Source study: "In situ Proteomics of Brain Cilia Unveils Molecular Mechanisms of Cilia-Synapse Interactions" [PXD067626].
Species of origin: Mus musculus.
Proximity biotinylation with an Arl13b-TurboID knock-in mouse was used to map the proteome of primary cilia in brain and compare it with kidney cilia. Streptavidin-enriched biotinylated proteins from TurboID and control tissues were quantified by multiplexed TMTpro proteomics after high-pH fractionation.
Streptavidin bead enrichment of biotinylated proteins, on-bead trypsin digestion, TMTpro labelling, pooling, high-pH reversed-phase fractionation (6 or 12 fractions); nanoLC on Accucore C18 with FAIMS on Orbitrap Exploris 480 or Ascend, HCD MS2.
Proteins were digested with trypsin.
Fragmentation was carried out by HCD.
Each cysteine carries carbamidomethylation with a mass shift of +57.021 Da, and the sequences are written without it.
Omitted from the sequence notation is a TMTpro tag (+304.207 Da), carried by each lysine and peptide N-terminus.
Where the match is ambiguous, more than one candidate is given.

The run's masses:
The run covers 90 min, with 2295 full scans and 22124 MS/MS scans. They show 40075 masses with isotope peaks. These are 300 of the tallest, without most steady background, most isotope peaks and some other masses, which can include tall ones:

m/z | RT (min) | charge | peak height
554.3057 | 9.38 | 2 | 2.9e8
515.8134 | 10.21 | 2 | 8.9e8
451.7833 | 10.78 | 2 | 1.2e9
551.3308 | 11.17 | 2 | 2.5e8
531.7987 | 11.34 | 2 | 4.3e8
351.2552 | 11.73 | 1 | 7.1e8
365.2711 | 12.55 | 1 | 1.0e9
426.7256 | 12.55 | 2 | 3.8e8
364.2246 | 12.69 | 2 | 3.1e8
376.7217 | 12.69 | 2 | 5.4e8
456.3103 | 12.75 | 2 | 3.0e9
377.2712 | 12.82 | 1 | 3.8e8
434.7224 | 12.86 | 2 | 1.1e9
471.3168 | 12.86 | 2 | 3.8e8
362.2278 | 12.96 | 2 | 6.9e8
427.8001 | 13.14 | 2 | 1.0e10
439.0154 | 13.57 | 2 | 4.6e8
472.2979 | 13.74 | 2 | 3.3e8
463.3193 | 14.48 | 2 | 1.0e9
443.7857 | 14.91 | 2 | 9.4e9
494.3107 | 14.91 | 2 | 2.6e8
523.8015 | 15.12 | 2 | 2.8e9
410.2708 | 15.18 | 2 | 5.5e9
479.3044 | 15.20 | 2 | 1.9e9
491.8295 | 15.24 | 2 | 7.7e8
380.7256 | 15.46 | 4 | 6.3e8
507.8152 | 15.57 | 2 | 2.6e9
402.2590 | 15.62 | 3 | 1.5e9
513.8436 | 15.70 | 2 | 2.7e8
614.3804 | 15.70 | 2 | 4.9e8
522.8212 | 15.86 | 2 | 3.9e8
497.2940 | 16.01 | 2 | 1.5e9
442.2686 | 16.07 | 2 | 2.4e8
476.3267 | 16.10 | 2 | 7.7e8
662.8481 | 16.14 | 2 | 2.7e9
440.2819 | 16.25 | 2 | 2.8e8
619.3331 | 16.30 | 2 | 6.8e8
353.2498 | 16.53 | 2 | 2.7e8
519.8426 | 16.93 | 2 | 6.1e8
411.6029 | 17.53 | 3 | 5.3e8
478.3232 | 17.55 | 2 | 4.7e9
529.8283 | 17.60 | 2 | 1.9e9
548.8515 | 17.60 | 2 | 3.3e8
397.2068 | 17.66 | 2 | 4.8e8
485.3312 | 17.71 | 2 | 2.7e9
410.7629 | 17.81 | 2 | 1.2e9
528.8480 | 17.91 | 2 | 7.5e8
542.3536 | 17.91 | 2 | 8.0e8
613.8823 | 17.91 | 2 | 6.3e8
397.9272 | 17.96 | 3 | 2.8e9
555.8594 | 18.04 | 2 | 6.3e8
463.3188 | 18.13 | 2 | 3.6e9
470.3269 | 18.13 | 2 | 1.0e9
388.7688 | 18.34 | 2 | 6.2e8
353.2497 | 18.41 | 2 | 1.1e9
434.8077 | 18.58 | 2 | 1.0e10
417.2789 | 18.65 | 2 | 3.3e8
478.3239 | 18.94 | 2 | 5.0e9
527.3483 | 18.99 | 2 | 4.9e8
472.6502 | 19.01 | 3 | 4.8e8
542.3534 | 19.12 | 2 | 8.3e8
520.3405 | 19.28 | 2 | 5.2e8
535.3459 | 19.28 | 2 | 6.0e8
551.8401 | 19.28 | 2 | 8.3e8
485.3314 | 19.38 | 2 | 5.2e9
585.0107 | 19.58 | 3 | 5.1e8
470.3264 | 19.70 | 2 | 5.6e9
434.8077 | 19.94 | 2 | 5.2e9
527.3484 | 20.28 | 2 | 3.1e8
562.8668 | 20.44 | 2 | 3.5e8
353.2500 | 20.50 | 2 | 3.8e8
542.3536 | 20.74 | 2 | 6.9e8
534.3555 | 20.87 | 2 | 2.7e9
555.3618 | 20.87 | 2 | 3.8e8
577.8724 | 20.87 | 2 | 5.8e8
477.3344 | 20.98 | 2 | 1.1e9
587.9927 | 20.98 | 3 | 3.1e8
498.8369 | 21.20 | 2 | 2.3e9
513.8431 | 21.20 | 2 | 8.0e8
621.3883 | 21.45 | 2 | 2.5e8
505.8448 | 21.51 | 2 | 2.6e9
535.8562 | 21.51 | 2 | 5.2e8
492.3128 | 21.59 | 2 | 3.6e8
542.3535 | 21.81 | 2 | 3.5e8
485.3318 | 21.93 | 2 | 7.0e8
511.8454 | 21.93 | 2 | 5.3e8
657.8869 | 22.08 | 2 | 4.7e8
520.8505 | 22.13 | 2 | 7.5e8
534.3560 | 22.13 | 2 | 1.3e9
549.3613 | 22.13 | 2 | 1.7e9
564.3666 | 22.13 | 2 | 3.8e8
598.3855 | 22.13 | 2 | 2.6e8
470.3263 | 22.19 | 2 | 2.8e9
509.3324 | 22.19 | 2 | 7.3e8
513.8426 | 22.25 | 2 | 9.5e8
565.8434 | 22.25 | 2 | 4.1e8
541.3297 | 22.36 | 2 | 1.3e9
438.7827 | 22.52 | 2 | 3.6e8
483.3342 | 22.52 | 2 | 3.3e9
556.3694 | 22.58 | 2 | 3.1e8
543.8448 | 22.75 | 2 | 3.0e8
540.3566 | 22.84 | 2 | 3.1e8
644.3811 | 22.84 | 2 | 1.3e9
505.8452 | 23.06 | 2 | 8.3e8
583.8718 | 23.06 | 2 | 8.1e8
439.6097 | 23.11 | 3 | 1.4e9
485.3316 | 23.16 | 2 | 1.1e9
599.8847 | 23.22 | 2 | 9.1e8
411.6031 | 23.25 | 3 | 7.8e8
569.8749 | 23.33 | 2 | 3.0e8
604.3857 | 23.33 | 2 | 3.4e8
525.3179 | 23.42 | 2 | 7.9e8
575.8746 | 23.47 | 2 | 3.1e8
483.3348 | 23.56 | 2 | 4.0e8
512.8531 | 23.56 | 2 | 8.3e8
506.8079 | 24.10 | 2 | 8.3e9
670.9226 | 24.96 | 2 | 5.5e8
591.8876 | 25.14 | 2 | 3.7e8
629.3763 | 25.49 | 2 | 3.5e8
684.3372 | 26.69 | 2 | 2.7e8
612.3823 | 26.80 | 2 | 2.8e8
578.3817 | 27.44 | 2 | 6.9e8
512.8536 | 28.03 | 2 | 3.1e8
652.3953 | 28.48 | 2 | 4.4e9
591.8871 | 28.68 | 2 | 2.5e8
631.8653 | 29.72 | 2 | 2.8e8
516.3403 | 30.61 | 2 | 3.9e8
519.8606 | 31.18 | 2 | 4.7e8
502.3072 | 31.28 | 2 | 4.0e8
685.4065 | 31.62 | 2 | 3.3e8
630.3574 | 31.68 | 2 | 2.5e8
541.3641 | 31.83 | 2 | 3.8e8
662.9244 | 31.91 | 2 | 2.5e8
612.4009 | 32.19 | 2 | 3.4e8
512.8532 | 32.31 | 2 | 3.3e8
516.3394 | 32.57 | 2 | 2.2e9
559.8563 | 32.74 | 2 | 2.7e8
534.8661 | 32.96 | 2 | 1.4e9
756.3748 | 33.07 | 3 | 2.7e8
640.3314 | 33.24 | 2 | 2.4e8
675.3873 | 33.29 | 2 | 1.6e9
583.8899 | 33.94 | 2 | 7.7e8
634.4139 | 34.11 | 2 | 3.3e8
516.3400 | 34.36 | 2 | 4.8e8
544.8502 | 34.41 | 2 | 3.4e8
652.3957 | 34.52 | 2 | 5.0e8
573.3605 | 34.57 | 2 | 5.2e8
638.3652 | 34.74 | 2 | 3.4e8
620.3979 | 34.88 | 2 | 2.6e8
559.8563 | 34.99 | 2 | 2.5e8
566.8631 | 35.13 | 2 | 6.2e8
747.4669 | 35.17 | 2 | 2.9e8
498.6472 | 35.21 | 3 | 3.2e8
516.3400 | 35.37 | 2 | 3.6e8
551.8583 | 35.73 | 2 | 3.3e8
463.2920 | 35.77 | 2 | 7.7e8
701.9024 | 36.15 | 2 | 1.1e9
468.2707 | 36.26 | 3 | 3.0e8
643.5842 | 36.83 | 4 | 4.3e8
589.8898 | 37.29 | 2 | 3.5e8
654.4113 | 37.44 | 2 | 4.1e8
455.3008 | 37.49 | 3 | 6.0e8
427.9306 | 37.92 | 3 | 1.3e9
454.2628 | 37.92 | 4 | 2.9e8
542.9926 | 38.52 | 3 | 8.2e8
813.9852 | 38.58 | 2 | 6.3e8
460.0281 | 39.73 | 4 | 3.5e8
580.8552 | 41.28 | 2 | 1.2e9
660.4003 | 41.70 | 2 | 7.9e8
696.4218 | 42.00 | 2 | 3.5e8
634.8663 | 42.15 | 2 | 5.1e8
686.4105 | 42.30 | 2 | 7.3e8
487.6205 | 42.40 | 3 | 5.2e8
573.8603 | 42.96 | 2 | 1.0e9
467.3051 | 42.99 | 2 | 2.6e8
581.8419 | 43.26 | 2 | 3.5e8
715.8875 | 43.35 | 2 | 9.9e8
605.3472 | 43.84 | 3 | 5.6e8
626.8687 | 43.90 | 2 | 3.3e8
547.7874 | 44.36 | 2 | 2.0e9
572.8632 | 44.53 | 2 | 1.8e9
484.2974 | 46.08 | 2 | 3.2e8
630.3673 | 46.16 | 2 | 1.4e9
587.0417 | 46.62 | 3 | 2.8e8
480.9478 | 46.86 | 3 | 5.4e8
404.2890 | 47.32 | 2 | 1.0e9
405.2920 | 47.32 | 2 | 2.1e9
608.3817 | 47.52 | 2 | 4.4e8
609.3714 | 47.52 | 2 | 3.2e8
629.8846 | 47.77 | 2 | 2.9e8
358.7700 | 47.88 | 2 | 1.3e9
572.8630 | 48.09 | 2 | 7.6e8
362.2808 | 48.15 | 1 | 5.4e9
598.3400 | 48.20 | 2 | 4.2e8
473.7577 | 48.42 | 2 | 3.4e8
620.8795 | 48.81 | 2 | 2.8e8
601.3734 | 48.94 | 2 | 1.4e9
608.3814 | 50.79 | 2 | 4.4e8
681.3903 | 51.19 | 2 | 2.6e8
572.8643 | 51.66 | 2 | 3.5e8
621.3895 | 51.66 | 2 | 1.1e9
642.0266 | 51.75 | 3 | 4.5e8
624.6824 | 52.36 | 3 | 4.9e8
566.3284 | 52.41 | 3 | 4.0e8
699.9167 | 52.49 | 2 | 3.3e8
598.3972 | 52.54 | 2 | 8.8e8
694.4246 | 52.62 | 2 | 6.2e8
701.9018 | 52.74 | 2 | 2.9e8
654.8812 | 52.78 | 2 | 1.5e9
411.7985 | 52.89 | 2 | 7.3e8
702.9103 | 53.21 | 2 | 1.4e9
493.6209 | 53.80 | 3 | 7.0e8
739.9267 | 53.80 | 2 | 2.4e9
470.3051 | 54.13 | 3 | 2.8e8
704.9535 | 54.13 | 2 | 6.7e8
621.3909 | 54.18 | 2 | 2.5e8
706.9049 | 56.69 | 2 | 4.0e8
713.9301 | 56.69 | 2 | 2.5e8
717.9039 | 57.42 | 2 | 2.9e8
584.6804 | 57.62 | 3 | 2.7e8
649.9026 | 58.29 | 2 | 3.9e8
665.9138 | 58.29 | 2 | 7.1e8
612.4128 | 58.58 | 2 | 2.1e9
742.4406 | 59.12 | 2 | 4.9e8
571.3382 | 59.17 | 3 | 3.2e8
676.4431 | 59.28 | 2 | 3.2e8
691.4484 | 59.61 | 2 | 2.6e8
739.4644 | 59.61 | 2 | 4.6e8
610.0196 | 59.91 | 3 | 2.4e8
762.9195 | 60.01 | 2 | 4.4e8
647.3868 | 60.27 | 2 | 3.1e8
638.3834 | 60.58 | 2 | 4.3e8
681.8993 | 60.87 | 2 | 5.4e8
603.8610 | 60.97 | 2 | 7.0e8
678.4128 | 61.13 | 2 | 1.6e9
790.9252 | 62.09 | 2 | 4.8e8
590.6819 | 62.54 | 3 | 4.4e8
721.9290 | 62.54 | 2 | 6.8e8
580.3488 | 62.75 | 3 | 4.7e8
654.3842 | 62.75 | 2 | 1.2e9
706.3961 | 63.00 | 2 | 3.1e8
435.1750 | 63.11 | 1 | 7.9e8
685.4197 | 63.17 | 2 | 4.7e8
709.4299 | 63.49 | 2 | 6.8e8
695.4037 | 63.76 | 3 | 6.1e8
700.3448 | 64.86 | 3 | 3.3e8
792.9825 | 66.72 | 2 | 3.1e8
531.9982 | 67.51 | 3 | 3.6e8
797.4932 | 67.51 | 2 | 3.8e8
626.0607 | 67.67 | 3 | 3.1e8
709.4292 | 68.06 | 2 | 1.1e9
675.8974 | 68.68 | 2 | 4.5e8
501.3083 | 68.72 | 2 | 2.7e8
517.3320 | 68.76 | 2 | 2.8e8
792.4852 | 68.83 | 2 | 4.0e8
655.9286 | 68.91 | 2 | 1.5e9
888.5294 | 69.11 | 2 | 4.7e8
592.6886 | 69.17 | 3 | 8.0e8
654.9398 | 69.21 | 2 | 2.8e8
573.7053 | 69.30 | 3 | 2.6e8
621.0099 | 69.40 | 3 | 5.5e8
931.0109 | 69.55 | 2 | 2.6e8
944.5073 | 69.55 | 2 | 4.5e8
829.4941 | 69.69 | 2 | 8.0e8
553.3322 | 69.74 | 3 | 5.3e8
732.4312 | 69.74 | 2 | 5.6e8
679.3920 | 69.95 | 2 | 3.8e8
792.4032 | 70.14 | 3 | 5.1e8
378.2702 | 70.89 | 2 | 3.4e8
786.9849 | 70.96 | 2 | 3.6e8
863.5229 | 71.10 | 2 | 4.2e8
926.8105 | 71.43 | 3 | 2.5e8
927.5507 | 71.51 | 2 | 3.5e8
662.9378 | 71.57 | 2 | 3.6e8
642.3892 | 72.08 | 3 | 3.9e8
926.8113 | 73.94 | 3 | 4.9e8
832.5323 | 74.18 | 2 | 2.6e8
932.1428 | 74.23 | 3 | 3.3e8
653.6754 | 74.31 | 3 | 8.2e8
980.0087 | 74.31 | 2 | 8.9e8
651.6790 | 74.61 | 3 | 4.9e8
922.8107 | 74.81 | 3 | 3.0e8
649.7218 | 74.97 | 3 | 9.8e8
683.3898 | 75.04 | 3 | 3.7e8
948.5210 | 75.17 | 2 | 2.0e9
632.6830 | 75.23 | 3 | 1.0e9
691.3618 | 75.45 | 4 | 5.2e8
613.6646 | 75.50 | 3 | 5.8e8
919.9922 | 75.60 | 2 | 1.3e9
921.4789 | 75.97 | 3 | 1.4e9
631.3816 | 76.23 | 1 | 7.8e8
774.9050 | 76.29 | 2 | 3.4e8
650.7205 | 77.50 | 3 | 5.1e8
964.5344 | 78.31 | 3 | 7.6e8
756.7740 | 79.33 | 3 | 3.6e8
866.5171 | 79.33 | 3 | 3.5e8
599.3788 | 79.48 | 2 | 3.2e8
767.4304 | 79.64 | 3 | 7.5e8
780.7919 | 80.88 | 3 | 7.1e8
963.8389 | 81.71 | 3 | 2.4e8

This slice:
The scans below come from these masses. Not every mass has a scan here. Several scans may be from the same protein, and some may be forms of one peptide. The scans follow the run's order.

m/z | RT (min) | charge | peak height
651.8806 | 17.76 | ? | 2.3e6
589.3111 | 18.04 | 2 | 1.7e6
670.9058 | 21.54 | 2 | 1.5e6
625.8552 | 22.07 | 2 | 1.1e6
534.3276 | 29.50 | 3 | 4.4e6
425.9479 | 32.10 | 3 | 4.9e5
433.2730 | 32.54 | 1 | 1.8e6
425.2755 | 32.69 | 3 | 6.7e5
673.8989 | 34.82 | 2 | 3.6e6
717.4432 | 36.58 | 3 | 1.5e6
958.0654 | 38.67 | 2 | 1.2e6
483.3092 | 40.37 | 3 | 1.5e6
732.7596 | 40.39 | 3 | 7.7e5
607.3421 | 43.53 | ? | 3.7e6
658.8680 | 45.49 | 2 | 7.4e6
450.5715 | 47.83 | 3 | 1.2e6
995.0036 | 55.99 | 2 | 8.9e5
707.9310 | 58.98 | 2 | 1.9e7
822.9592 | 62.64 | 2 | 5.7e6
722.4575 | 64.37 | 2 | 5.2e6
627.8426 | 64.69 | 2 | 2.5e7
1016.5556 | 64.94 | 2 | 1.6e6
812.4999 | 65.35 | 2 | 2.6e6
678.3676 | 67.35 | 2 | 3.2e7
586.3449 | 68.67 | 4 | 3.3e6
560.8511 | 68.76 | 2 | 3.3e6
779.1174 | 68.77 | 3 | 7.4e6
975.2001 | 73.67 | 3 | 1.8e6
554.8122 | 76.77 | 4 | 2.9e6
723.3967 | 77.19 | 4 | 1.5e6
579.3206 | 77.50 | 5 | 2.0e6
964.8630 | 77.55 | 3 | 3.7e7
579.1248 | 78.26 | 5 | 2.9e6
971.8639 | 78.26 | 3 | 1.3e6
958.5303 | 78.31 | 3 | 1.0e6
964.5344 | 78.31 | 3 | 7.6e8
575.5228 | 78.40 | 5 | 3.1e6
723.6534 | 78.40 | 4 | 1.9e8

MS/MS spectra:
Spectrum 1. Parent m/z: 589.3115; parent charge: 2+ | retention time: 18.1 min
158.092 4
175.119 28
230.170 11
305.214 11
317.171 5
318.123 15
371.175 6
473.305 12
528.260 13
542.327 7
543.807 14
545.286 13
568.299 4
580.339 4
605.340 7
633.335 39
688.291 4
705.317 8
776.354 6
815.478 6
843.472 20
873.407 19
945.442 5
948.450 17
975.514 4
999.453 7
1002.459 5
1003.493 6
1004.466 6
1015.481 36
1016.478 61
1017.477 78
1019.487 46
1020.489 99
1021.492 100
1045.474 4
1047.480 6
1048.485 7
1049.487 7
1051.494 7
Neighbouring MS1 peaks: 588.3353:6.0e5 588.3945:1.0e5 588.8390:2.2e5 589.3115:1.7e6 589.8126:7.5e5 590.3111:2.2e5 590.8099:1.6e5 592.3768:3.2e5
Best candidate: PACPLCR
P(correct): 99%
Protein: Protein piccolo (Pclo, Q9QYX7)
Peak assignments:
158.092  y1-NH3
175.119  y1
305.214  whole tag
318.123  y2-NH3
371.175  CPL internal
473.305  b2
528.260  y4-NH3
545.286  y4
605.340  a3
633.335  b3
688.291  y5-NH3
705.317  y5
776.354  y6
815.478  a5
843.472  b5

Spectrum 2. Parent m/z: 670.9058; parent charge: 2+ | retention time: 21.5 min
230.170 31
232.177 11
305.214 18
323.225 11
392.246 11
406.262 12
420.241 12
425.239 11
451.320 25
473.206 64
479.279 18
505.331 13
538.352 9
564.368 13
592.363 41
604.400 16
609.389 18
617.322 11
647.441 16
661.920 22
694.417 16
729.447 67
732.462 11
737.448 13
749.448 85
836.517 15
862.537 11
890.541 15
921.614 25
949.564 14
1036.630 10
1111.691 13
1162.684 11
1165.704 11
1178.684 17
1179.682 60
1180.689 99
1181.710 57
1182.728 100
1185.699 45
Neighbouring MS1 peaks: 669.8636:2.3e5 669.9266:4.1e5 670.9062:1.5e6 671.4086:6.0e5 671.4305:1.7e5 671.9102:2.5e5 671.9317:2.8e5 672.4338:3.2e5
Best candidate: SSLPNSK
P(correct): 95%
Protein: Receptor-type tyrosine-protein phosphatase delta (Ptprd, Q64487)
Peak assignments:
305.214  whole tag
392.246  b1
451.320  y1
479.279  b2
538.352  y2
564.368  a3
592.363  b3
749.448  y4
862.537  y5
949.564  y6

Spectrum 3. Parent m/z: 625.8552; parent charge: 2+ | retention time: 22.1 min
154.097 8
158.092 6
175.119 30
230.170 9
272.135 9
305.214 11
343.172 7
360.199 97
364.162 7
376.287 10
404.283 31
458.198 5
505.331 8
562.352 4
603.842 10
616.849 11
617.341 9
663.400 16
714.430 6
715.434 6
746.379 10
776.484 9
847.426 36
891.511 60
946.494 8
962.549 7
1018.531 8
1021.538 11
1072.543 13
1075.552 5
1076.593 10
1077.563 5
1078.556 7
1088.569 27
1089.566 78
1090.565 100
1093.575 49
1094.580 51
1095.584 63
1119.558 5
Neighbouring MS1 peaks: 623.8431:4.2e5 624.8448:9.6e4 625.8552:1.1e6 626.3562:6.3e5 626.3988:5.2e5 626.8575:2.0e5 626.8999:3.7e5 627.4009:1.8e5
Best candidate: VTGTLDANR
P(correct): 99%
Protein: Fascin (Fscn1, Q61553)
Peak assignments:
158.092  y1-NH3
175.119  y1
272.135  y2-NH3
305.214  whole tag
343.172  y3-NH3
360.199  y3
376.287  a1
404.283  b1
458.198  y4-NH3
505.331  b2
562.352  b3
616.849  prec-H2O++
617.341  prec-NH3++
663.400  b4
746.379  y7
776.484  b5
847.426  y8
891.511  b6
962.549  b7
1076.593  b8

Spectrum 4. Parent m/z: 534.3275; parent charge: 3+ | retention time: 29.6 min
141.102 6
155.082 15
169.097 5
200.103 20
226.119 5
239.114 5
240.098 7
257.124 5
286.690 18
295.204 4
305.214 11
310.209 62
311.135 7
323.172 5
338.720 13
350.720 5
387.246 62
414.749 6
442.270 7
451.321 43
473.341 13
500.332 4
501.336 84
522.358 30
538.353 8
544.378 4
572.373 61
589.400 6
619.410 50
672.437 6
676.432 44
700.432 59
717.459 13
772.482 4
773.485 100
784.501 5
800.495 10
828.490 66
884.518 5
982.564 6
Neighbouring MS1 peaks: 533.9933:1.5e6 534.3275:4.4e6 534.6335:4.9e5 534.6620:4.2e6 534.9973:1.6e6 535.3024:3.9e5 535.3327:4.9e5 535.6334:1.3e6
Best candidate: PVAQQPGPAK
P(correct): 99%
Protein: Protein piccolo (Pclo, Q9QYX7)
Peak assignments:
141.102  PA-CO internal
155.082  PG internal
169.097  PA internal
200.103  AQ internal
226.119  QP internal
257.124  QQ internal
305.214  whole tag
310.209  y3++
323.172  PGPA internal
338.720  y4++
387.246  y5++
451.321  y1
473.341  a2
501.336  b2
522.358  y2
544.378  a3
572.373  b3
619.410  y3
672.437  a4
676.432  y4
700.432  b4
773.485  y5
800.495  a5
828.490  b5
884.518  y6-NH3
982.564  b7

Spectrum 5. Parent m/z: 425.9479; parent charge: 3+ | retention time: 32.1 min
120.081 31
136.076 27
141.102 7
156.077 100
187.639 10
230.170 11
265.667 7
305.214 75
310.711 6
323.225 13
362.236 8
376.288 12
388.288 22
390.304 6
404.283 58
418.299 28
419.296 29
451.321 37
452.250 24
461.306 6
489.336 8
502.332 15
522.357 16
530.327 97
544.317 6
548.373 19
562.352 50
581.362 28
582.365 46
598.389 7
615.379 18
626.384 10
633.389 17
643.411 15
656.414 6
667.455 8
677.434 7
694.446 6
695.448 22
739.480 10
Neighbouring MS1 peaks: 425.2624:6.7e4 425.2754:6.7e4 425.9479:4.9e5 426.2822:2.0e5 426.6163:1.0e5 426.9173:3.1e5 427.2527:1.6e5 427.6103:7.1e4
Best candidate: VPPGPAK with an M+2 precursor
P(correct): 40%
Other possibilities: anything else 60%
Protein: Protein piccolo (Pclo, Q9QYX7), if the peptide is right
Peak assignments:
305.214  whole tag
376.288  a1
404.283  b1
451.321  y1
522.357  y2
598.389  b3

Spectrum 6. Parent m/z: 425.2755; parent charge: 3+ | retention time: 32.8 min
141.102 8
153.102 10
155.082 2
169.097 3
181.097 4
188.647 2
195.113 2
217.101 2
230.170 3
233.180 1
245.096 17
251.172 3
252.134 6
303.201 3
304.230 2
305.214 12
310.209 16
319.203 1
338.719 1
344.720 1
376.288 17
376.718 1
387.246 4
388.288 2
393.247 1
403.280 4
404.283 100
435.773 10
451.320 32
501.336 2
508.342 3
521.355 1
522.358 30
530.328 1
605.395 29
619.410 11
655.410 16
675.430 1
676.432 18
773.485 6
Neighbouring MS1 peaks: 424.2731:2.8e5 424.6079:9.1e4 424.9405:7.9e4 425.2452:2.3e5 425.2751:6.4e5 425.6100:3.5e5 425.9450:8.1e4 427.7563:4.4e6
Best candidate: VPPGPAK
P(correct): 99%
Protein: Protein piccolo (Pclo, Q9QYX7)
Peak assignments:
141.102  PA-CO internal
155.082  PG internal
169.097  PA internal
195.113  PP internal
252.134  PPG internal
305.214  whole tag
310.209  y3++
338.719  y4++
376.288  a1
387.246  y5++
404.283  b1
435.773  y6++
451.320  y1
501.336  b2
522.358  y2
619.410  y3
655.410  b4
676.432  y4
773.485  y5

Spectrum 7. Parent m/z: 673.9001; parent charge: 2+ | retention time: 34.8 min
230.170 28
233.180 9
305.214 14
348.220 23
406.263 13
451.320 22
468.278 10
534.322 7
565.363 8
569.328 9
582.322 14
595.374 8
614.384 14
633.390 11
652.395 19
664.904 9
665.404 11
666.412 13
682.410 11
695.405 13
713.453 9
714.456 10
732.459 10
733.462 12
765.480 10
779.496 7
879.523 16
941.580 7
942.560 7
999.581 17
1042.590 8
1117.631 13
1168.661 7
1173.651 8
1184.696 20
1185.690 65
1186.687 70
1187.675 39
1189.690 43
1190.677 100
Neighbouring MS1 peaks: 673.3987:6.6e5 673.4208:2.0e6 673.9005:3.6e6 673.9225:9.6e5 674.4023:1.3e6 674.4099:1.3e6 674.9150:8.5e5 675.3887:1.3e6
Best candidate: YNLGGSK
P(correct): 98%
Protein: Keratin, type II cytoskeletal 5 (KRT5, P13647, Homo sapiens) (or a close relative), a common contaminant
Peak assignments:
305.214  whole tag
451.320  y1
468.278  b1
582.322  b2
595.374  y3
652.395  y4
695.405  b3
765.480  y5
879.523  y6

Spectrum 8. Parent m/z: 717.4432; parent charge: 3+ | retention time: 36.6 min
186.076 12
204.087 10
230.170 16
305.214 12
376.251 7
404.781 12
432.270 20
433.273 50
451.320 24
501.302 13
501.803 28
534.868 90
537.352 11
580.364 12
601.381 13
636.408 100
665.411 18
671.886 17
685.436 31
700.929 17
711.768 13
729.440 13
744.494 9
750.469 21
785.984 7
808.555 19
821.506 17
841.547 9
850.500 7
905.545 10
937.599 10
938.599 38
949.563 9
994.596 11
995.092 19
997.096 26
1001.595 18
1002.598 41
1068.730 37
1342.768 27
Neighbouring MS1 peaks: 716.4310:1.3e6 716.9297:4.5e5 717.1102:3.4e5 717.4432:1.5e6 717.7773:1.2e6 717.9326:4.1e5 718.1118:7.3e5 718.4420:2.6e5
Best candidate: AKPPAQQAGLEK
P(correct): 99%
Protein: Protein piccolo (Pclo, Q9QYX7)
Peak assignments:
305.214  whole tag
376.251  b1
404.781  b2++
451.320  y1
537.352  b5++
580.364  y2
601.381  b6++
665.411  b7++
671.886  y10++
700.929  b8++
711.768  prec-NH3+++
729.440  b9++
750.469  y4
785.984  b10++
808.555  b2
821.506  y5
850.500  b11++
949.563  y6
1342.768  y10

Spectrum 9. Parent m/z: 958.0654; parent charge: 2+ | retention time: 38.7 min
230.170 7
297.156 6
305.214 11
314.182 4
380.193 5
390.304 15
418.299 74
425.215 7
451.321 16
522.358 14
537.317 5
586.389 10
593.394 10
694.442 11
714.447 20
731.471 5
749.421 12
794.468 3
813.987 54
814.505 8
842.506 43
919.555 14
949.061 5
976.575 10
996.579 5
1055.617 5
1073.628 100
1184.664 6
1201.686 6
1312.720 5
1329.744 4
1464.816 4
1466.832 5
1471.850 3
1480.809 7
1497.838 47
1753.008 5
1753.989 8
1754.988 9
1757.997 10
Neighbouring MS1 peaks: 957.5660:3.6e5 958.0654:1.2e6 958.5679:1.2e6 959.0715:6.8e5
Best candidate: LPAQQPGPQTAAK
P(correct): 99%
Protein: Protein piccolo (Pclo, Q9QYX7)
Peak assignments:
297.156  PAQ internal
305.214  whole tag
380.193  QPGP internal
390.304  a1
418.299  b1
425.215  PAQQ internal
451.321  y1
522.358  y2
537.317  y8++
586.389  b3
593.394  y3
694.442  y4
714.447  b4
749.421  y12++
842.506  b5
919.555  y6
949.061  prec-H2O++
976.575  y7
996.579  b7
1055.617  y8-H2O
1073.628  y8
1184.664  y9-NH3
1201.686  y9
1312.720  y10-NH3
1329.744  y10
1464.816  b12
1480.809  y12-NH3
1497.838  y12

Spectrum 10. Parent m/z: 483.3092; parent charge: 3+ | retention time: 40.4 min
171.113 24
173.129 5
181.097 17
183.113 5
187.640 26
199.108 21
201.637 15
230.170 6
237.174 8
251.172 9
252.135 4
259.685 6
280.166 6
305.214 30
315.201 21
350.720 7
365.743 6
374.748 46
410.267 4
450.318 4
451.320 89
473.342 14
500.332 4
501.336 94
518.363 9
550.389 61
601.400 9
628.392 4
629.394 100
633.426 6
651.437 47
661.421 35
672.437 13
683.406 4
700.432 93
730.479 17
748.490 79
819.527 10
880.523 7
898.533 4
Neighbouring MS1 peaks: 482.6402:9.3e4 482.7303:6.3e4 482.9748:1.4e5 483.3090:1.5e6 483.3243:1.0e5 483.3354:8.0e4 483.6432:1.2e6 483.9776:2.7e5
Best candidate: PVQAPTVK
P(correct): 99%
Protein: Protein piccolo (Pclo, Q9QYX7)
Peak assignments:
171.113  PT-CO internal
181.097  PT-H2O internal
199.108  PT internal
305.214  whole tag
365.743  y4-H2O++
374.748  y4++
410.267  y5++
451.320  y1
473.342  a2
501.336  b2
550.389  y2
601.400  a3
629.394  b3
633.426  y3-H2O
651.437  y3
672.437  a4
683.406  b4-NH3
700.432  b4
730.479  y4-H2O
748.490  y4
819.527  y5
880.523  b6-H2O
898.533  b6

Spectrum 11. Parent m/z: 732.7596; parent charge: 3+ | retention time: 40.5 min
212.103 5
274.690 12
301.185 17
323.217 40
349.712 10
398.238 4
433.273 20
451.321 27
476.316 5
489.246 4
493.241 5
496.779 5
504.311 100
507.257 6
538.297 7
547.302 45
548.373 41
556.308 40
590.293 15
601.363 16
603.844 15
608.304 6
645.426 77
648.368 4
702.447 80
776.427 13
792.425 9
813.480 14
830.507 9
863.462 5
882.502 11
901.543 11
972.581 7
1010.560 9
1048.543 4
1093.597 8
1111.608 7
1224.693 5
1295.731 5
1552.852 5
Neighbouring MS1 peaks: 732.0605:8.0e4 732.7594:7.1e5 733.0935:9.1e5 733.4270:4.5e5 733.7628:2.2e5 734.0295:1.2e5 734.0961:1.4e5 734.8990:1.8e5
Best candidate: QAPPPSQTLAAQGPPK
P(correct): 99%
Protein: Protein piccolo (Pclo, Q9QYX7)
Peak assignments:
274.690  y2++
323.217  y3++
433.273  b1
451.321  y1
476.316  a2
504.311  b2
507.257  PPPSQ internal
548.373  y2
601.363  b3
608.304  PPPSQT internal
645.426  y3
702.447  y4
813.480  y5-NH3
830.507  y5
882.502  b6
901.543  y6
972.581  y7
1010.560  b7
1093.597  b8-H2O
1111.608  b8
1224.693  b9
1295.731  b10

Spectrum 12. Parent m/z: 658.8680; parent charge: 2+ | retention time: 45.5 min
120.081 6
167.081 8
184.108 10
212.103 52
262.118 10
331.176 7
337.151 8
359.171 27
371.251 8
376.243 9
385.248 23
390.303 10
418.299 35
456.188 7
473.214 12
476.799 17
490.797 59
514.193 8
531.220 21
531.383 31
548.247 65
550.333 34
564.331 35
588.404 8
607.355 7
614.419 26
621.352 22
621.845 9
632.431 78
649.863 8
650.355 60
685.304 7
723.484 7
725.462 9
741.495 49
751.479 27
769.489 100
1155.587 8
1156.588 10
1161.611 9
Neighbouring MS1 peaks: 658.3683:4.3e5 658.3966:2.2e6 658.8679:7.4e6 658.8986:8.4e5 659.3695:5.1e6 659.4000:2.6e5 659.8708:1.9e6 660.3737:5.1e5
Best candidate: IITHPNFNG
P(correct): 99%
Protein: Trypsin (P00761, Sus scrofa), a common contaminant
Peak assignments:
120.081  imm. F
184.108  PN-CO internal
212.103  PN internal
262.118  NF internal
337.151  y3
359.171  PNF internal
376.243  b4-H2O++
385.248  b4++
390.303  a1
418.299  b1
473.214  PNFN internal
490.797  b6++
531.220  y5-NH3
531.383  b2
548.247  y5
564.331  b7++
614.419  b3-H2O
621.352  b8++
632.431  b3
649.863  prec-H2O++
650.355  prec-NH3++
685.304  y6
741.495  a4
751.479  b4-H2O
769.489  b4

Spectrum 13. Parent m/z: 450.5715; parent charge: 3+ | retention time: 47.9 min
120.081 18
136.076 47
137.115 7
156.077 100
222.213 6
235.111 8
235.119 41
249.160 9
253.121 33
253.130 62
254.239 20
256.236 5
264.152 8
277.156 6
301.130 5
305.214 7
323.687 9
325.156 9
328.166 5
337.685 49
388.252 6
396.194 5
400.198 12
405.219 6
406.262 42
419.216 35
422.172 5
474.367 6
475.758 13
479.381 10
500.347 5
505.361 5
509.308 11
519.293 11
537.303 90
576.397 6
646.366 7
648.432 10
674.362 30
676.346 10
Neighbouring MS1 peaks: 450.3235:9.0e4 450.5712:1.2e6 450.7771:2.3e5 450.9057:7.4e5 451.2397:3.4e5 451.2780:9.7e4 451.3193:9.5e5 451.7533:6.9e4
Best candidate: TMHYIFPH
P(correct): 99%
Protein: Protein piccolo (Pclo, Q9QYX7)
Peak assignments:
120.081  imm. F
136.076  imm. Y
156.077  y1
235.119  y2-H2O
249.160  YI-CO internal
253.130  y2
277.156  YI internal
301.130  HY internal
305.214  whole tag
337.685  b3++
400.198  y3
406.262  b1
419.216  b4++
475.758  b5++
509.308  a2
519.293  b2-H2O
537.303  b2
646.366  a3
674.362  b3
676.346  y5

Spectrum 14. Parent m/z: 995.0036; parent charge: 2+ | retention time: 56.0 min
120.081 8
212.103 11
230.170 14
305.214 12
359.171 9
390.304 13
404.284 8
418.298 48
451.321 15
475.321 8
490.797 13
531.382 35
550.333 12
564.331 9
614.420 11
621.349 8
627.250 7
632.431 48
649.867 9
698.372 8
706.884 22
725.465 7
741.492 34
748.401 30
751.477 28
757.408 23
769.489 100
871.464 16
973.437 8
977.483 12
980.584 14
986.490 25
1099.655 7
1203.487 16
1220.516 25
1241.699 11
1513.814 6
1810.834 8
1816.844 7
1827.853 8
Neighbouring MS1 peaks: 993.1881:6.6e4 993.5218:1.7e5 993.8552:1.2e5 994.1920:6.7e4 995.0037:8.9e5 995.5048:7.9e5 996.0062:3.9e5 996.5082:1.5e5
Compared with scan 12, the neutral mass is about 672.27 Da heavier. Recurring here: that scan's b1, b2, b3, b4, b7++ and b8++. Moved by the same mass: scan 12's y5 to 1220.516 (y11 here).
Best candidate: IITHPNFNGNTLDND
P(correct): 99%
Protein: Trypsin (P00761, Sus scrofa), a common contaminant
Peak assignments:
120.081  imm. F
212.103  PN internal
305.214  whole tag
359.171  PNF internal
390.304  a1
418.298  b1
531.382  b2
564.331  b7++
614.420  b3-H2O
621.349  b8++
632.431  b3
649.867  b9++
698.372  b10-NH3++
706.884  b10++
741.492  a4
748.401  b11-H2O++
751.477  b4-H2O
757.408  b11++
769.489  b4
871.464  b13++
980.584  b6
986.490  prec-NH3++
1203.487  y11-NH3
1220.516  y11
1241.699  b8
1513.814  b11

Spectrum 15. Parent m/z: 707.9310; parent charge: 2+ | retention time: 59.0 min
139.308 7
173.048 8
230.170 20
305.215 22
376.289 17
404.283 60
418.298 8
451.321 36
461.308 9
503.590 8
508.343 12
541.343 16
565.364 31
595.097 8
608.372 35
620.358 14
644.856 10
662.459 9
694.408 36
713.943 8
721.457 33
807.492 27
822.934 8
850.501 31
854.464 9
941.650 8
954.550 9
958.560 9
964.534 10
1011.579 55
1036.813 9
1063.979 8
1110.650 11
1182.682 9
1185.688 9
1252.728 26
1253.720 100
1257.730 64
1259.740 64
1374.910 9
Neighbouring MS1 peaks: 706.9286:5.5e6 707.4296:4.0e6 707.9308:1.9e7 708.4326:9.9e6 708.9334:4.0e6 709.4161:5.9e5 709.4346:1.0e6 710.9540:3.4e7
Best candidate: VGFLEGGK
P(correct): 99%
Protein: Trypsin (P00761, Sus scrofa) (or a close relative), a common contaminant
Peak assignments:
305.215  whole tag
376.289  a1
404.283  b1
451.321  y1
461.308  b2
508.343  y2
565.364  y3
608.372  b3
694.408  y4
721.457  b4
807.492  y5
850.501  b5
954.550  y6
964.534  b7
1011.579  y7

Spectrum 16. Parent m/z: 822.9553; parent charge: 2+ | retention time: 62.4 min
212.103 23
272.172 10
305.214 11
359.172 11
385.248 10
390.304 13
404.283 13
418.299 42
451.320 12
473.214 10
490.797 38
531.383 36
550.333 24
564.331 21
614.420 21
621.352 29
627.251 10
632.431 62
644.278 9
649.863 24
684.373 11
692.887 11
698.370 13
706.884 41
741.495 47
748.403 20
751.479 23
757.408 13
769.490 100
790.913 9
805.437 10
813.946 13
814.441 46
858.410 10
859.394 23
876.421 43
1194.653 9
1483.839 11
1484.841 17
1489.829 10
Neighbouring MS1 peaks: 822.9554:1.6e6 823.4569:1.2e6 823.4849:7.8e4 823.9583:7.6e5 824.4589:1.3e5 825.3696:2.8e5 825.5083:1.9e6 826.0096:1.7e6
Compared with scan 12, this peptide measures about 328.17 Da heavier. Recurring here: that scan's b1, b2, b3, b4, b6++, b7++ and b8++. Moved by the same mass: that scan's y5 to 876.421 (y8 here).
Best candidate: IITHPNFNGNTL
P(correct): 99%
Protein: Trypsin (P00761, Sus scrofa), a common contaminant
Peak assignments:
212.103  PN internal
305.214  whole tag
359.172  PNF internal
390.304  a1
418.299  b1
473.214  PNFN internal
490.797  b6++
531.383  b2
564.331  b7++
614.420  b3-H2O
621.352  b8++
632.431  b3
644.278  PNFNGN internal
649.863  b9++
698.370  b10-NH3++
706.884  b10++
741.495  a4
748.403  b11-H2O++
751.479  b4-H2O
757.408  b11++
769.490  b4
813.946  prec-H2O++
814.441  prec-NH3++
858.410  y8-H2O
859.394  y8-NH3
876.421  y8

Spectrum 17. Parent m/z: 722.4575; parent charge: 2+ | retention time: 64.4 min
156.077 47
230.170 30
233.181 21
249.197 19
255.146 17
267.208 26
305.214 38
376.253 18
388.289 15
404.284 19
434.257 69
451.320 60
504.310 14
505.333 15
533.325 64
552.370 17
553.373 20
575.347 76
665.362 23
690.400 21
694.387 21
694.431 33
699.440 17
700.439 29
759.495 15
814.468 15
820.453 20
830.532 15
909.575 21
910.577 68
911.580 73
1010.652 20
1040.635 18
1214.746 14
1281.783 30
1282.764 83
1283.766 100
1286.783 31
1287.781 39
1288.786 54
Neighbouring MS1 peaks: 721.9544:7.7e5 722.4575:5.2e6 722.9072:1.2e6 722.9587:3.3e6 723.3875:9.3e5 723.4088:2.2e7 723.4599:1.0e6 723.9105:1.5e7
Best candidate: VLIEAYK
P(correct): 85%
Other possibilities: anything else 15%
Protein: E3 ubiquitin-protein ligase UBR2 (Ubr2, Q6WKZ8) (or a close relative)
Peak assignments:
305.214  whole tag
404.284  b1
451.320  y1
759.495  b4
814.468  y4
830.532  b5
1040.635  y6

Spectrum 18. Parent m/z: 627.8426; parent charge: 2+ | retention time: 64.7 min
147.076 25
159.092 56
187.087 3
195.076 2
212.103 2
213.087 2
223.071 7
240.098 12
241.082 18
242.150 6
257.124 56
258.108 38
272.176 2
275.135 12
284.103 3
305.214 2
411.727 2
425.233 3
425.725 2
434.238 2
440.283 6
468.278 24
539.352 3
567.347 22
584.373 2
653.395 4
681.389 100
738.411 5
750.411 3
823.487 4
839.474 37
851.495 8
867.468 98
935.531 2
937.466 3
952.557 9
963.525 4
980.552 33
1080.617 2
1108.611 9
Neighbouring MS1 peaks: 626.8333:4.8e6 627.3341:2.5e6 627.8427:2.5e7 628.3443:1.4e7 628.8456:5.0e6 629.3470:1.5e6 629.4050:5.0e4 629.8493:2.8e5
Best candidate: YVNWIQQ
P(correct): 99%
Protein: Trypsin (P00761, Sus scrofa), a common contaminant
Peak assignments:
147.076  y1
159.092  imm. W
242.150  IQ internal
257.124  y2-H2O
258.108  y2-NH3
275.135  y2
305.214  whole tag
440.283  a1
468.278  b1
539.352  a2
567.347  b2
653.395  a3
681.389  b3
839.474  a4
867.468  b4
952.557  a5
963.525  b5-NH3
980.552  b5
1080.617  a6
1108.611  b6

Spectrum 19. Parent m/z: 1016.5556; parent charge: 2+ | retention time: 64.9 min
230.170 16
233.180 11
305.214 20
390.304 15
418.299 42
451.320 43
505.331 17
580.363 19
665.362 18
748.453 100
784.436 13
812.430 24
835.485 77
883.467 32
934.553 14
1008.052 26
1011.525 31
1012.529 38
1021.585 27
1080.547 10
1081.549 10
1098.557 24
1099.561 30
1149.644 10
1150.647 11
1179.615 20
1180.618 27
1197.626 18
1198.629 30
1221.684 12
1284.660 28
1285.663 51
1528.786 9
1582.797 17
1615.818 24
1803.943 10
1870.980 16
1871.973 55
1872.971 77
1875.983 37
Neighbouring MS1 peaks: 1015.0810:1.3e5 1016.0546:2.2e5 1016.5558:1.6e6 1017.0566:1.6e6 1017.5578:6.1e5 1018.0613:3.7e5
Best candidate: LSCFAQSVSPAEK
P(correct): 99%
Protein: Fascin (Fscn1, Q61553)
Peak assignments:
305.214  whole tag
390.304  a1
418.299  b1
451.320  y1
505.331  b2
580.363  y2
665.362  b3
748.453  y4
784.436  a4
812.430  b4
835.485  y5
883.467  b5
934.553  y6
1008.052  prec-NH3++
1011.525  b6
1012.529  b6 isotope
1021.585  y7
1080.547  b7-H2O
1081.549  b7-H2O isotope
1098.557  b7
1099.561  b7 isotope
1149.644  y8
1150.647  y8 isotope
1179.615  b8-H2O
1180.618  b8-H2O isotope
1197.626  b8
1284.660  b9

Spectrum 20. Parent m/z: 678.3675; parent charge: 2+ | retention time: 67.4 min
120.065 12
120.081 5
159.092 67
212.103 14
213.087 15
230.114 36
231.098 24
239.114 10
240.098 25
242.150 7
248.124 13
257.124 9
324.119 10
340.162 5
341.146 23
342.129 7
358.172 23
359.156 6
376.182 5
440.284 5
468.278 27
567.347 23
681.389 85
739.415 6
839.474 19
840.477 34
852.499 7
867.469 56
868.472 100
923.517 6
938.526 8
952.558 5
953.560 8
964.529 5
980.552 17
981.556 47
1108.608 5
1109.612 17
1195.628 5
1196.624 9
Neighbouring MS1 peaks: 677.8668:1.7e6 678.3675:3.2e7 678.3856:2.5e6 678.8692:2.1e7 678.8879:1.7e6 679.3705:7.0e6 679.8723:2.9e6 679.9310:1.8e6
Against scan 18, the neutral mass is about 101.05 Da heavier. Shared peaks include scan 18's b1, b2, b3, b4, b5 and b6. Moved by the same mass: that scan's y1 to 248.124 (y2 here), y2 to 376.182 (y3 here).
Best candidate: YVNWIQQT
P(correct): 99%
Protein: Trypsin (P00761, Sus scrofa), a common contaminant
Peak assignments:
120.065  y1
159.092  imm. W
230.114  y2-H2O
231.098  y2-NH3
242.150  IQ internal
248.124  y2
257.124  QQ internal
358.172  y3-H2O
359.156  y3-NH3
376.182  y3
440.284  a1
468.278  b1
567.347  b2
681.389  b3
839.474  a4
867.469  b4
952.558  a5
980.552  b5
1108.608  b6

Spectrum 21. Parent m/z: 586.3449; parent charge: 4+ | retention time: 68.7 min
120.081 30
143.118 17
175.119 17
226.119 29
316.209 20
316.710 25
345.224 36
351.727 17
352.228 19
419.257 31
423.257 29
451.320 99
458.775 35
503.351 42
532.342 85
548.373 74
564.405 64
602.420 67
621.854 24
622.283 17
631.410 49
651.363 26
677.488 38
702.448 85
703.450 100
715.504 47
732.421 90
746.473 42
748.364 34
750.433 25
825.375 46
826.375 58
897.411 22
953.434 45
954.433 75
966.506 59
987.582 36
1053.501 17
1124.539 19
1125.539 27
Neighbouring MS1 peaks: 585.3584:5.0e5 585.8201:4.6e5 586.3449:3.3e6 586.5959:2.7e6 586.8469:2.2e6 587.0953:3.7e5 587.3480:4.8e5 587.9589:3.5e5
Best candidate: ALGGELAAIPSSPQPTPK
P(correct): 90%
Protein: Protein piccolo (Pclo, Q9QYX7)
Peak assignments:
316.209  y3-H2O++
451.320  y1
548.373  y2
621.854  y9++
631.410  y3-H2O
732.421  b5
746.473  y4
987.582  b8

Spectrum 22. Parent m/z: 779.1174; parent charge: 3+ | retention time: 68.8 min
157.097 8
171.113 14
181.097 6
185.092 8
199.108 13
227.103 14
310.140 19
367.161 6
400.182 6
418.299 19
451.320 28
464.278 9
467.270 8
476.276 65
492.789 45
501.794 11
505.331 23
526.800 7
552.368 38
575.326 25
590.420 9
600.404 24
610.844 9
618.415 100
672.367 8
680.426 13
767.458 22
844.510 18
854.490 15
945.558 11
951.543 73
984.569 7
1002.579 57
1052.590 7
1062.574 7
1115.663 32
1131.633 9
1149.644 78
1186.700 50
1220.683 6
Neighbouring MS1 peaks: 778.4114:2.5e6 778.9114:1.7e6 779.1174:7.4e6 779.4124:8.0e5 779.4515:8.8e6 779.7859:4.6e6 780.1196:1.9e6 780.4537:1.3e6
Best candidate: ISLPETGLAPTPSSQTK
P(correct): 99%
Protein: Protein piccolo (Pclo, Q9QYX7)
Peak assignments:
157.097  PS-CO internal
171.113  GL internal
181.097  PT-H2O internal
185.092  PS internal
199.108  PT internal
227.103  PE internal
400.182  PSSQ internal
418.299  b1
451.320  y1
467.270  y6-H2O++
476.276  y6++
505.331  b2
526.800  y7++
552.368  y2
575.326  y8++
590.420  a3
600.404  b3-H2O
610.844  y9++
618.415  b3
680.426  y3
767.458  y4
844.510  b5
854.490  y5
945.558  b6
951.543  y6
984.569  b7-H2O
1002.579  b7
1052.590  y7
1115.663  b8
1131.633  y8-H2O
1149.644  y8
1186.700  b9
1220.683  y9

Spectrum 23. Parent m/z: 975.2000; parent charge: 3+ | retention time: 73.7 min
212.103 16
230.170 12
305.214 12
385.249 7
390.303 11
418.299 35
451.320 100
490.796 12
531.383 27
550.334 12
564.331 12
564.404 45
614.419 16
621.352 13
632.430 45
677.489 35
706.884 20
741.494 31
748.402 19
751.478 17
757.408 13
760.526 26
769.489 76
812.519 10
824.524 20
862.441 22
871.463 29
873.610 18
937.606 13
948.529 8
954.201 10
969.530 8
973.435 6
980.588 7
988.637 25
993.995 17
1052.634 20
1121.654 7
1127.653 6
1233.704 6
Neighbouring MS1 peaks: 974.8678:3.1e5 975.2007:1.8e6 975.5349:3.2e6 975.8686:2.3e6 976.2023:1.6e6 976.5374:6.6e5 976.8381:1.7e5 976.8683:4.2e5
Relative to scan 14, the neutral mass is about 934.59 Da heavier. Recurring here: scan 14's b3, b4, b6, b7++, b8++, b10++, b11++ and b13++.
Best candidate: IITHPNFNGNTLDNDIM(+31.99)LIK
P(correct): 85%
Other possibilities: anything else 15%
Protein: Trypsin (P00761, Sus scrofa), a common contaminant
Peak assignments:
212.103  PN internal
305.214  whole tag
385.249  b4++
390.303  a1
418.299  b1
451.320  y1
490.796  b6++
531.383  b2
564.331  b7++
564.404  y2
614.419  b3-H2O
621.352  b8++
632.430  b3
677.489  y3
706.884  b10++
741.494  a4
748.402  b11-H2O++
751.478  b4-H2O
757.408  b11++
769.489  b4
871.463  b13++
969.530  prec-NH3+++
980.588  b6
1127.653  b7

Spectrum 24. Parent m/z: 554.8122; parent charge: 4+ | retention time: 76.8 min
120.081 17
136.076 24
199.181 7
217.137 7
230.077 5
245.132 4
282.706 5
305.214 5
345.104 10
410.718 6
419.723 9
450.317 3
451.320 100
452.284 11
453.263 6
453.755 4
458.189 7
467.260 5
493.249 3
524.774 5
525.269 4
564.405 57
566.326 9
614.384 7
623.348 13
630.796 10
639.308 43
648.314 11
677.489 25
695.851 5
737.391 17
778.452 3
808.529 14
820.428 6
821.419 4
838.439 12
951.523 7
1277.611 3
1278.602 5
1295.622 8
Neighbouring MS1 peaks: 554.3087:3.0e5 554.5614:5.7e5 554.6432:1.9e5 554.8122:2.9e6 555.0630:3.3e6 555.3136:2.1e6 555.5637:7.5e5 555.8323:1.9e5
Against scan 23, this peptide measures about 707.36 Da lighter. Shared peaks include that scan's y1, y2 and y3.
Best candidate: FNGNTLDNDIMLIK
P(correct): 99%
Protein: Trypsin (P00761, Sus scrofa), a common contaminant
Peak assignments:
120.081  imm. F
217.137  IM-CO internal
230.077  DN internal
245.132  IM internal
282.706  y2++
305.214  whole tag
345.104  DND internal
451.320  y1
452.284  b1
458.189  LDND internal
564.405  y2
566.326  b2
623.348  b3
677.489  y3
737.391  b4
808.529  y4
820.428  b5-H2O
821.419  b5-NH3
838.439  b5
951.523  b6
1277.611  b9-H2O
1278.602  b9-NH3
1295.622  b9

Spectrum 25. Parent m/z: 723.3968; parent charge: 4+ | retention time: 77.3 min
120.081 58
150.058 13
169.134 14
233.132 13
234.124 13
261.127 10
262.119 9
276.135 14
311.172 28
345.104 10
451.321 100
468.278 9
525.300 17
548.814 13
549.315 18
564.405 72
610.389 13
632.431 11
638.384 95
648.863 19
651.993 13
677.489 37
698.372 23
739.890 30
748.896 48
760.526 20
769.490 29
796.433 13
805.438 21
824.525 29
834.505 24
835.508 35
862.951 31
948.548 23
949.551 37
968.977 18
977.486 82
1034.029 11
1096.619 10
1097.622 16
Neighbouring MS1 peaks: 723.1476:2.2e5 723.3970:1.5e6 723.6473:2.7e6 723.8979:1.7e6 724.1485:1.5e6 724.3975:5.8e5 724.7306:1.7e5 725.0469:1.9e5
Against scan 23, the neutral mass is about 33.02 Da lighter. The peaks in common include that scan's b3, b4, y1, y2 and y3.
Best candidate: IITHPNFNGN(-17.03)TLDNDIM(+15.99)LIK
P(correct): 50%
Other possibilities: IITHPNFN(-17.03)GNTLDNDIM(+15.99)LIK 10%; IITHPN(-17.03)FNGNTLDNDIM(+15.99)LIK 10%; anything else 30%
Protein: Trypsin (P00761, Sus scrofa), a common contaminant, if the peptide is right
Peak assignments (first sequence):
120.081  imm. F
233.132  IM(+15.99)-CO internal
234.124  NF-CO internal
261.127  IM(+15.99) internal
262.119  NF internal
345.104  DND internal
451.321  y1
564.405  y2
632.431  b3
677.489  y3
698.372  b10++
739.890  b11-H2O++
748.896  b11++
760.526  y4-CH4SO
769.490  b4
796.433  b12-H2O++
805.438  b12++
824.525  y4
862.951  b13++
968.977  b15-NH3++
977.486  b15++
1034.029  b16++

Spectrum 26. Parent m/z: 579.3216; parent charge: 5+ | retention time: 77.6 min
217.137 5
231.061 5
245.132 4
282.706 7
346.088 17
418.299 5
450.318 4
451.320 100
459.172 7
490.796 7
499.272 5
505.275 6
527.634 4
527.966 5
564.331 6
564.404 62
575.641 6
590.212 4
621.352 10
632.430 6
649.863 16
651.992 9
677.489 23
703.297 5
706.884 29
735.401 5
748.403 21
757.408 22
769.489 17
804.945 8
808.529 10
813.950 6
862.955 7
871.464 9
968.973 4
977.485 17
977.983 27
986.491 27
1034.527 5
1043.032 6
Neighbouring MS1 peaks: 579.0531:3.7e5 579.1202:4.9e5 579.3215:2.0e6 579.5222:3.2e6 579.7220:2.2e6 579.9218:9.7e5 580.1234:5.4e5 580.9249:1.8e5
Compared with scan 23, the neutral mass is about 31.01 Da lighter. The peaks in common include that scan's b7++, b8++, b10++, b11++, b13++, y1, y2 and y3.
Best candidate: IITHPNFNGNTLDN(+0.98)DIMLIK
P(correct): 95%
Protein: Trypsin (P00761, Sus scrofa), a common contaminant
Peak assignments:
217.137  IM-CO internal
231.061  DN(+0.98) internal
245.132  IM internal
282.706  y2++
346.088  DN(+0.98)D internal
418.299  b1
451.320  y1
459.172  LDN(+0.98)D internal
490.796  b6++
564.331  b7++
564.404  y2
621.352  b8++
632.430  b3
649.863  b9++
677.489  y3
706.884  b10++
748.403  b11-H2O++
757.408  b11++
769.489  b4
804.945  b12-H2O++
808.529  y4
813.950  b12++
862.955  b13-NH3++
871.464  b13++
977.485  b15-H2O++
977.983  b15-NH3++
986.491  b15++
1034.527  b16-NH3++
1043.032  b16++

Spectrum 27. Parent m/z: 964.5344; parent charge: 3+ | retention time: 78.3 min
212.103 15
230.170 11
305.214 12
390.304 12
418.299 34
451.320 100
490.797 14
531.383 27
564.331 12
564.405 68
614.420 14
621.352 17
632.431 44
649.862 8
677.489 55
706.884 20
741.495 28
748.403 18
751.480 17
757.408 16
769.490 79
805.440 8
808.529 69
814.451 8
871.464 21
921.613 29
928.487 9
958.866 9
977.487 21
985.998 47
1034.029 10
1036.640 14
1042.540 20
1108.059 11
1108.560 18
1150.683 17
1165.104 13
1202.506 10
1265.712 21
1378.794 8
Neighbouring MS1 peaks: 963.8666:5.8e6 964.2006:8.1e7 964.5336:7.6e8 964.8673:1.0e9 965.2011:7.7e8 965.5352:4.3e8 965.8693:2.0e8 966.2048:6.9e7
Against scan 26, this peptide measures about 0.99 Da lighter. Recurring here: that scan's b9++, b10++, b11++, b13++, y1, y2, y3 and y4. Shifted by that mass, divided by the ion's charge: scan 26's b15++ to 985.998, b16++ to 1042.540.
Best candidate: IITHPNFNGNTLDNDIMLIK
P(correct): 99%
Protein: Trypsin (P00761, Sus scrofa), a common contaminant
Peak assignments:
212.103  PN internal
305.214  whole tag
390.304  a1
418.299  b1
451.320  y1
490.797  b6++
531.383  b2
564.331  b7++
564.405  y2
614.420  b3-H2O
621.352  b8++
632.431  b3
649.862  b9++
677.489  y3
706.884  b10++
741.495  a4
748.403  b11-H2O++
751.480  b4-H2O
757.408  b11++
769.490  b4
805.440  b12-NH3++
808.529  y4
871.464  b13++
921.613  y5
928.487  b14++
958.866  prec-NH3+++
977.487  b15-NH3++
985.998  b15++
1034.029  b16-NH3++
1036.640  y6
1042.540  b16++
1108.059  b17++
1108.560  b17++ isotope
1150.683  y7
1265.712  y8
1378.794  y9

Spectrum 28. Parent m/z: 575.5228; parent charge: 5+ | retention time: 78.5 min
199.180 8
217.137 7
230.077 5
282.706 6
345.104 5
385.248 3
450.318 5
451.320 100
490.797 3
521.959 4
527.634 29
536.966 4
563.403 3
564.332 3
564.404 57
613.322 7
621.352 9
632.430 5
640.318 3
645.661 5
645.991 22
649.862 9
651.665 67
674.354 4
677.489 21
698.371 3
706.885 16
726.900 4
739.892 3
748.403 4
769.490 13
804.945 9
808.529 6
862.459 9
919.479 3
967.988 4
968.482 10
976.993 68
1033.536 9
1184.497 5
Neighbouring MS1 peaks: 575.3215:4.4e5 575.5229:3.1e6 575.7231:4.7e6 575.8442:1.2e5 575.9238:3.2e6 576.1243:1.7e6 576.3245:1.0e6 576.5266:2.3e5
Relative to scan 27, this peptide measures about 18.00 Da lighter. Recurring here: scan 27's b7++, b8++, b9++, b10++, y1, y2, y3 and y4. Shifted by that mass, divided by the ion's charge: that scan's b11++ to 748.403, b13++ to 862.459, b14++ to 919.479, b15++ to 976.993, b16++ to 1033.536.
Best candidate: IITHPNFNGNT(-18.01)LDNDIMLIK
P(correct): 90%
Protein: Trypsin (P00761, Sus scrofa), a common contaminant
Peak assignments:
230.077  DN internal
282.706  y2++
345.104  DND internal
385.248  b4++
451.320  y1
490.797  b6++
564.332  b7++
564.404  y2
621.352  b8++
632.430  b3
649.862  b9++
677.489  y3
698.371  b10-NH3++
706.885  b10++
739.892  b11-NH3++
748.403  b11++
769.490  b4
804.945  b12++
808.529  y4
862.459  b13++
919.479  b14++
967.988  b15-H2O++
968.482  b15-NH3++
976.993  b15++
1033.536  b16++

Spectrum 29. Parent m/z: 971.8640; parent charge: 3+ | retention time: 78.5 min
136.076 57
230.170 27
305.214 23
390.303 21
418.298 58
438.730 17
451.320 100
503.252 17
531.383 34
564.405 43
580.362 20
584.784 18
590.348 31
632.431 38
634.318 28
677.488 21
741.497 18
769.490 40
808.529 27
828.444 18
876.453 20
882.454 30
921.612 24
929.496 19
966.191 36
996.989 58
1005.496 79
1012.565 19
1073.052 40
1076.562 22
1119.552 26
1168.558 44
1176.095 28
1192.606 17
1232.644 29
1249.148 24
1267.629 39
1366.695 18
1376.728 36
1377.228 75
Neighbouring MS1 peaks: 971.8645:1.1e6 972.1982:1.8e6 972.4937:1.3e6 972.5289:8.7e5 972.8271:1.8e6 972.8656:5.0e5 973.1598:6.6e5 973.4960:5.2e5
Best candidate: IITHPNFNGNTLDNDIMLIK plus a sodium ion in place of a proton (+21.982 Da), site not determined
P(correct): 40%
Other possibilities: anything else 60%
Protein: Trypsin (P00761, Sus scrofa), a common contaminant, if the peptide is right
Peak assignments:
305.214  whole tag
390.303  a1
418.298  b1
451.320  y1
531.383  b2
564.405  y2
632.431  b3
677.488  y3
741.497  a4
769.490  b4
808.529  y4
921.612  y5
966.191  prec-NH3+++
996.989  b15++
1073.052  y16++

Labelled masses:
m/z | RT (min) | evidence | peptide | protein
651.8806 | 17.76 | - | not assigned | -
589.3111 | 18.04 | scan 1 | PACPLCR | Pclo
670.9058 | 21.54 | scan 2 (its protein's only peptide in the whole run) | SSLPNSK | Ptprd (rests on one peptide)
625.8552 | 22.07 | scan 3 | VTGTLDANR | Fscn1
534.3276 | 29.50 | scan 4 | PVAQQPGPAK | Pclo
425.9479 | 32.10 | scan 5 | VPPGPAK with an M+2 precursor (only a guess) | Pclo, if the peptide is right
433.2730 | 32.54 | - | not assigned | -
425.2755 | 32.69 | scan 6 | VPPGPAK | Pclo
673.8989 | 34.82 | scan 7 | YNLGGSK | KRT5 of Homo sapiens (or a close relative), a contaminant
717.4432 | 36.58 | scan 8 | AKPPAQQAGLEK | Pclo
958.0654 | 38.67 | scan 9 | LPAQQPGPQTAAK | Pclo
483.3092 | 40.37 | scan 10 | PVQAPTVK | Pclo
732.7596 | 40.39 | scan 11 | QAPPPSQTLAAQGPPK | Pclo
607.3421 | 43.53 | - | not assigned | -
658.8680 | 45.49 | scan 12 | IITHPNFNG | Trypsin (P00761) of Sus scrofa, a contaminant
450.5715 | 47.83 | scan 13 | TMHYIFPH | Pclo
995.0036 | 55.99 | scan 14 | IITHPNFNGNTLDND | Trypsin (P00761) of Sus scrofa, a contaminant
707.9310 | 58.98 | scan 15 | VGFLEGGK | Trypsin (P00761) of Sus scrofa (or a close relative), a contaminant
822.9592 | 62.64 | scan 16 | IITHPNFNGNTL | Trypsin (P00761) of Sus scrofa, a contaminant
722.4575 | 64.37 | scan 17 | VLIEAYK | Ubr2 (or a close relative)
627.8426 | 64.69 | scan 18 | YVNWIQQ | Trypsin (P00761) of Sus scrofa, a contaminant
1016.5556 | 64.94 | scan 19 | LSCFAQSVSPAEK | Fscn1
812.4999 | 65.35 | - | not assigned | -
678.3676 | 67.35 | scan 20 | YVNWIQQT | Trypsin (P00761) of Sus scrofa, a contaminant
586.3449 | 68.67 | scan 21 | ALGGELAAIPSSPQPTPK | Pclo
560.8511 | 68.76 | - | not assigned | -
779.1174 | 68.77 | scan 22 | ISLPETGLAPTPSSQTK | Pclo
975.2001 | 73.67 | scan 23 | IITHPNFNGNTLDNDIM(+31.99)LIK | Trypsin (P00761) of Sus scrofa, a contaminant
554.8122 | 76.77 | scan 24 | FNGNTLDNDIMLIK | Trypsin (P00761) of Sus scrofa, a contaminant
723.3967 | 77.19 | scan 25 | IITHPNFNGN(-17.03)TLDNDIM(+15.99)LIK (uncertain) | Trypsin (P00761) of Sus scrofa, a contaminant, if the peptide is right
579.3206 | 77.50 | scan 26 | IITHPNFNGNTLDN(+0.98)DIMLIK | Trypsin (P00761) of Sus scrofa, a contaminant
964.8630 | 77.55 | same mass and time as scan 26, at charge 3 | IITHPNFNGNTLDN(+0.98)DIMLIK | Trypsin (P00761) of Sus scrofa, a contaminant
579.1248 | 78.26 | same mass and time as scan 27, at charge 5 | IITHPNFNGNTLDNDIMLIK | Trypsin (P00761) of Sus scrofa, a contaminant
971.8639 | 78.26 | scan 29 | IITHPNFNGNTLDNDIMLIK and a sodium ion in place of a proton (+21.982 Da), position not fixed by the fragments (only a guess) | Trypsin (P00761) of Sus scrofa, a contaminant, if the peptide is right
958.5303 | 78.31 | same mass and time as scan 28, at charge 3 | IITHPNFNGNT(-18.01)LDNDIMLIK | Trypsin (P00761) of Sus scrofa, a contaminant
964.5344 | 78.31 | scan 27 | IITHPNFNGNTLDNDIMLIK | Trypsin (P00761) of Sus scrofa, a contaminant
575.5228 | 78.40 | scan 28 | IITHPNFNGNT(-18.01)LDNDIMLIK | Trypsin (P00761) of Sus scrofa, a contaminant
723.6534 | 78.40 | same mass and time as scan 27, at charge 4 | IITHPNFNGNTLDNDIMLIK | Trypsin (P00761) of Sus scrofa, a contaminant

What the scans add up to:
- Scans 1, 4, 6, 8, 9, 10, 11, 13, 21 and 22: 10 peptides of Protein piccolo (Pclo, Q9QYX7). These scans cover residues 269-278, 307-318, 338-344, 355-367, 588-605, 904-919, 950-957, 995-1001, 2267-2283 and 4415-4422 of its 5068 residues. Scan 5 may belong here too.
- Scans 3 and 19: 2 peptides of Fascin (Fscn1, Q61553). These scans cover residues 119-131 and 400-408 of its 493 residues.
- Scans 12, 14, 15, 16, 18, 20, 23, 24, 26, 27 and 28: 8 peptides of Trypsin (P00761, Sus scrofa), a common contaminant. These scans cover residues 78-97, 171-178 and 220-227 of its 231 residues. 1 of the peptides could also come from a close relative. Scans 25 and 29 may belong here too.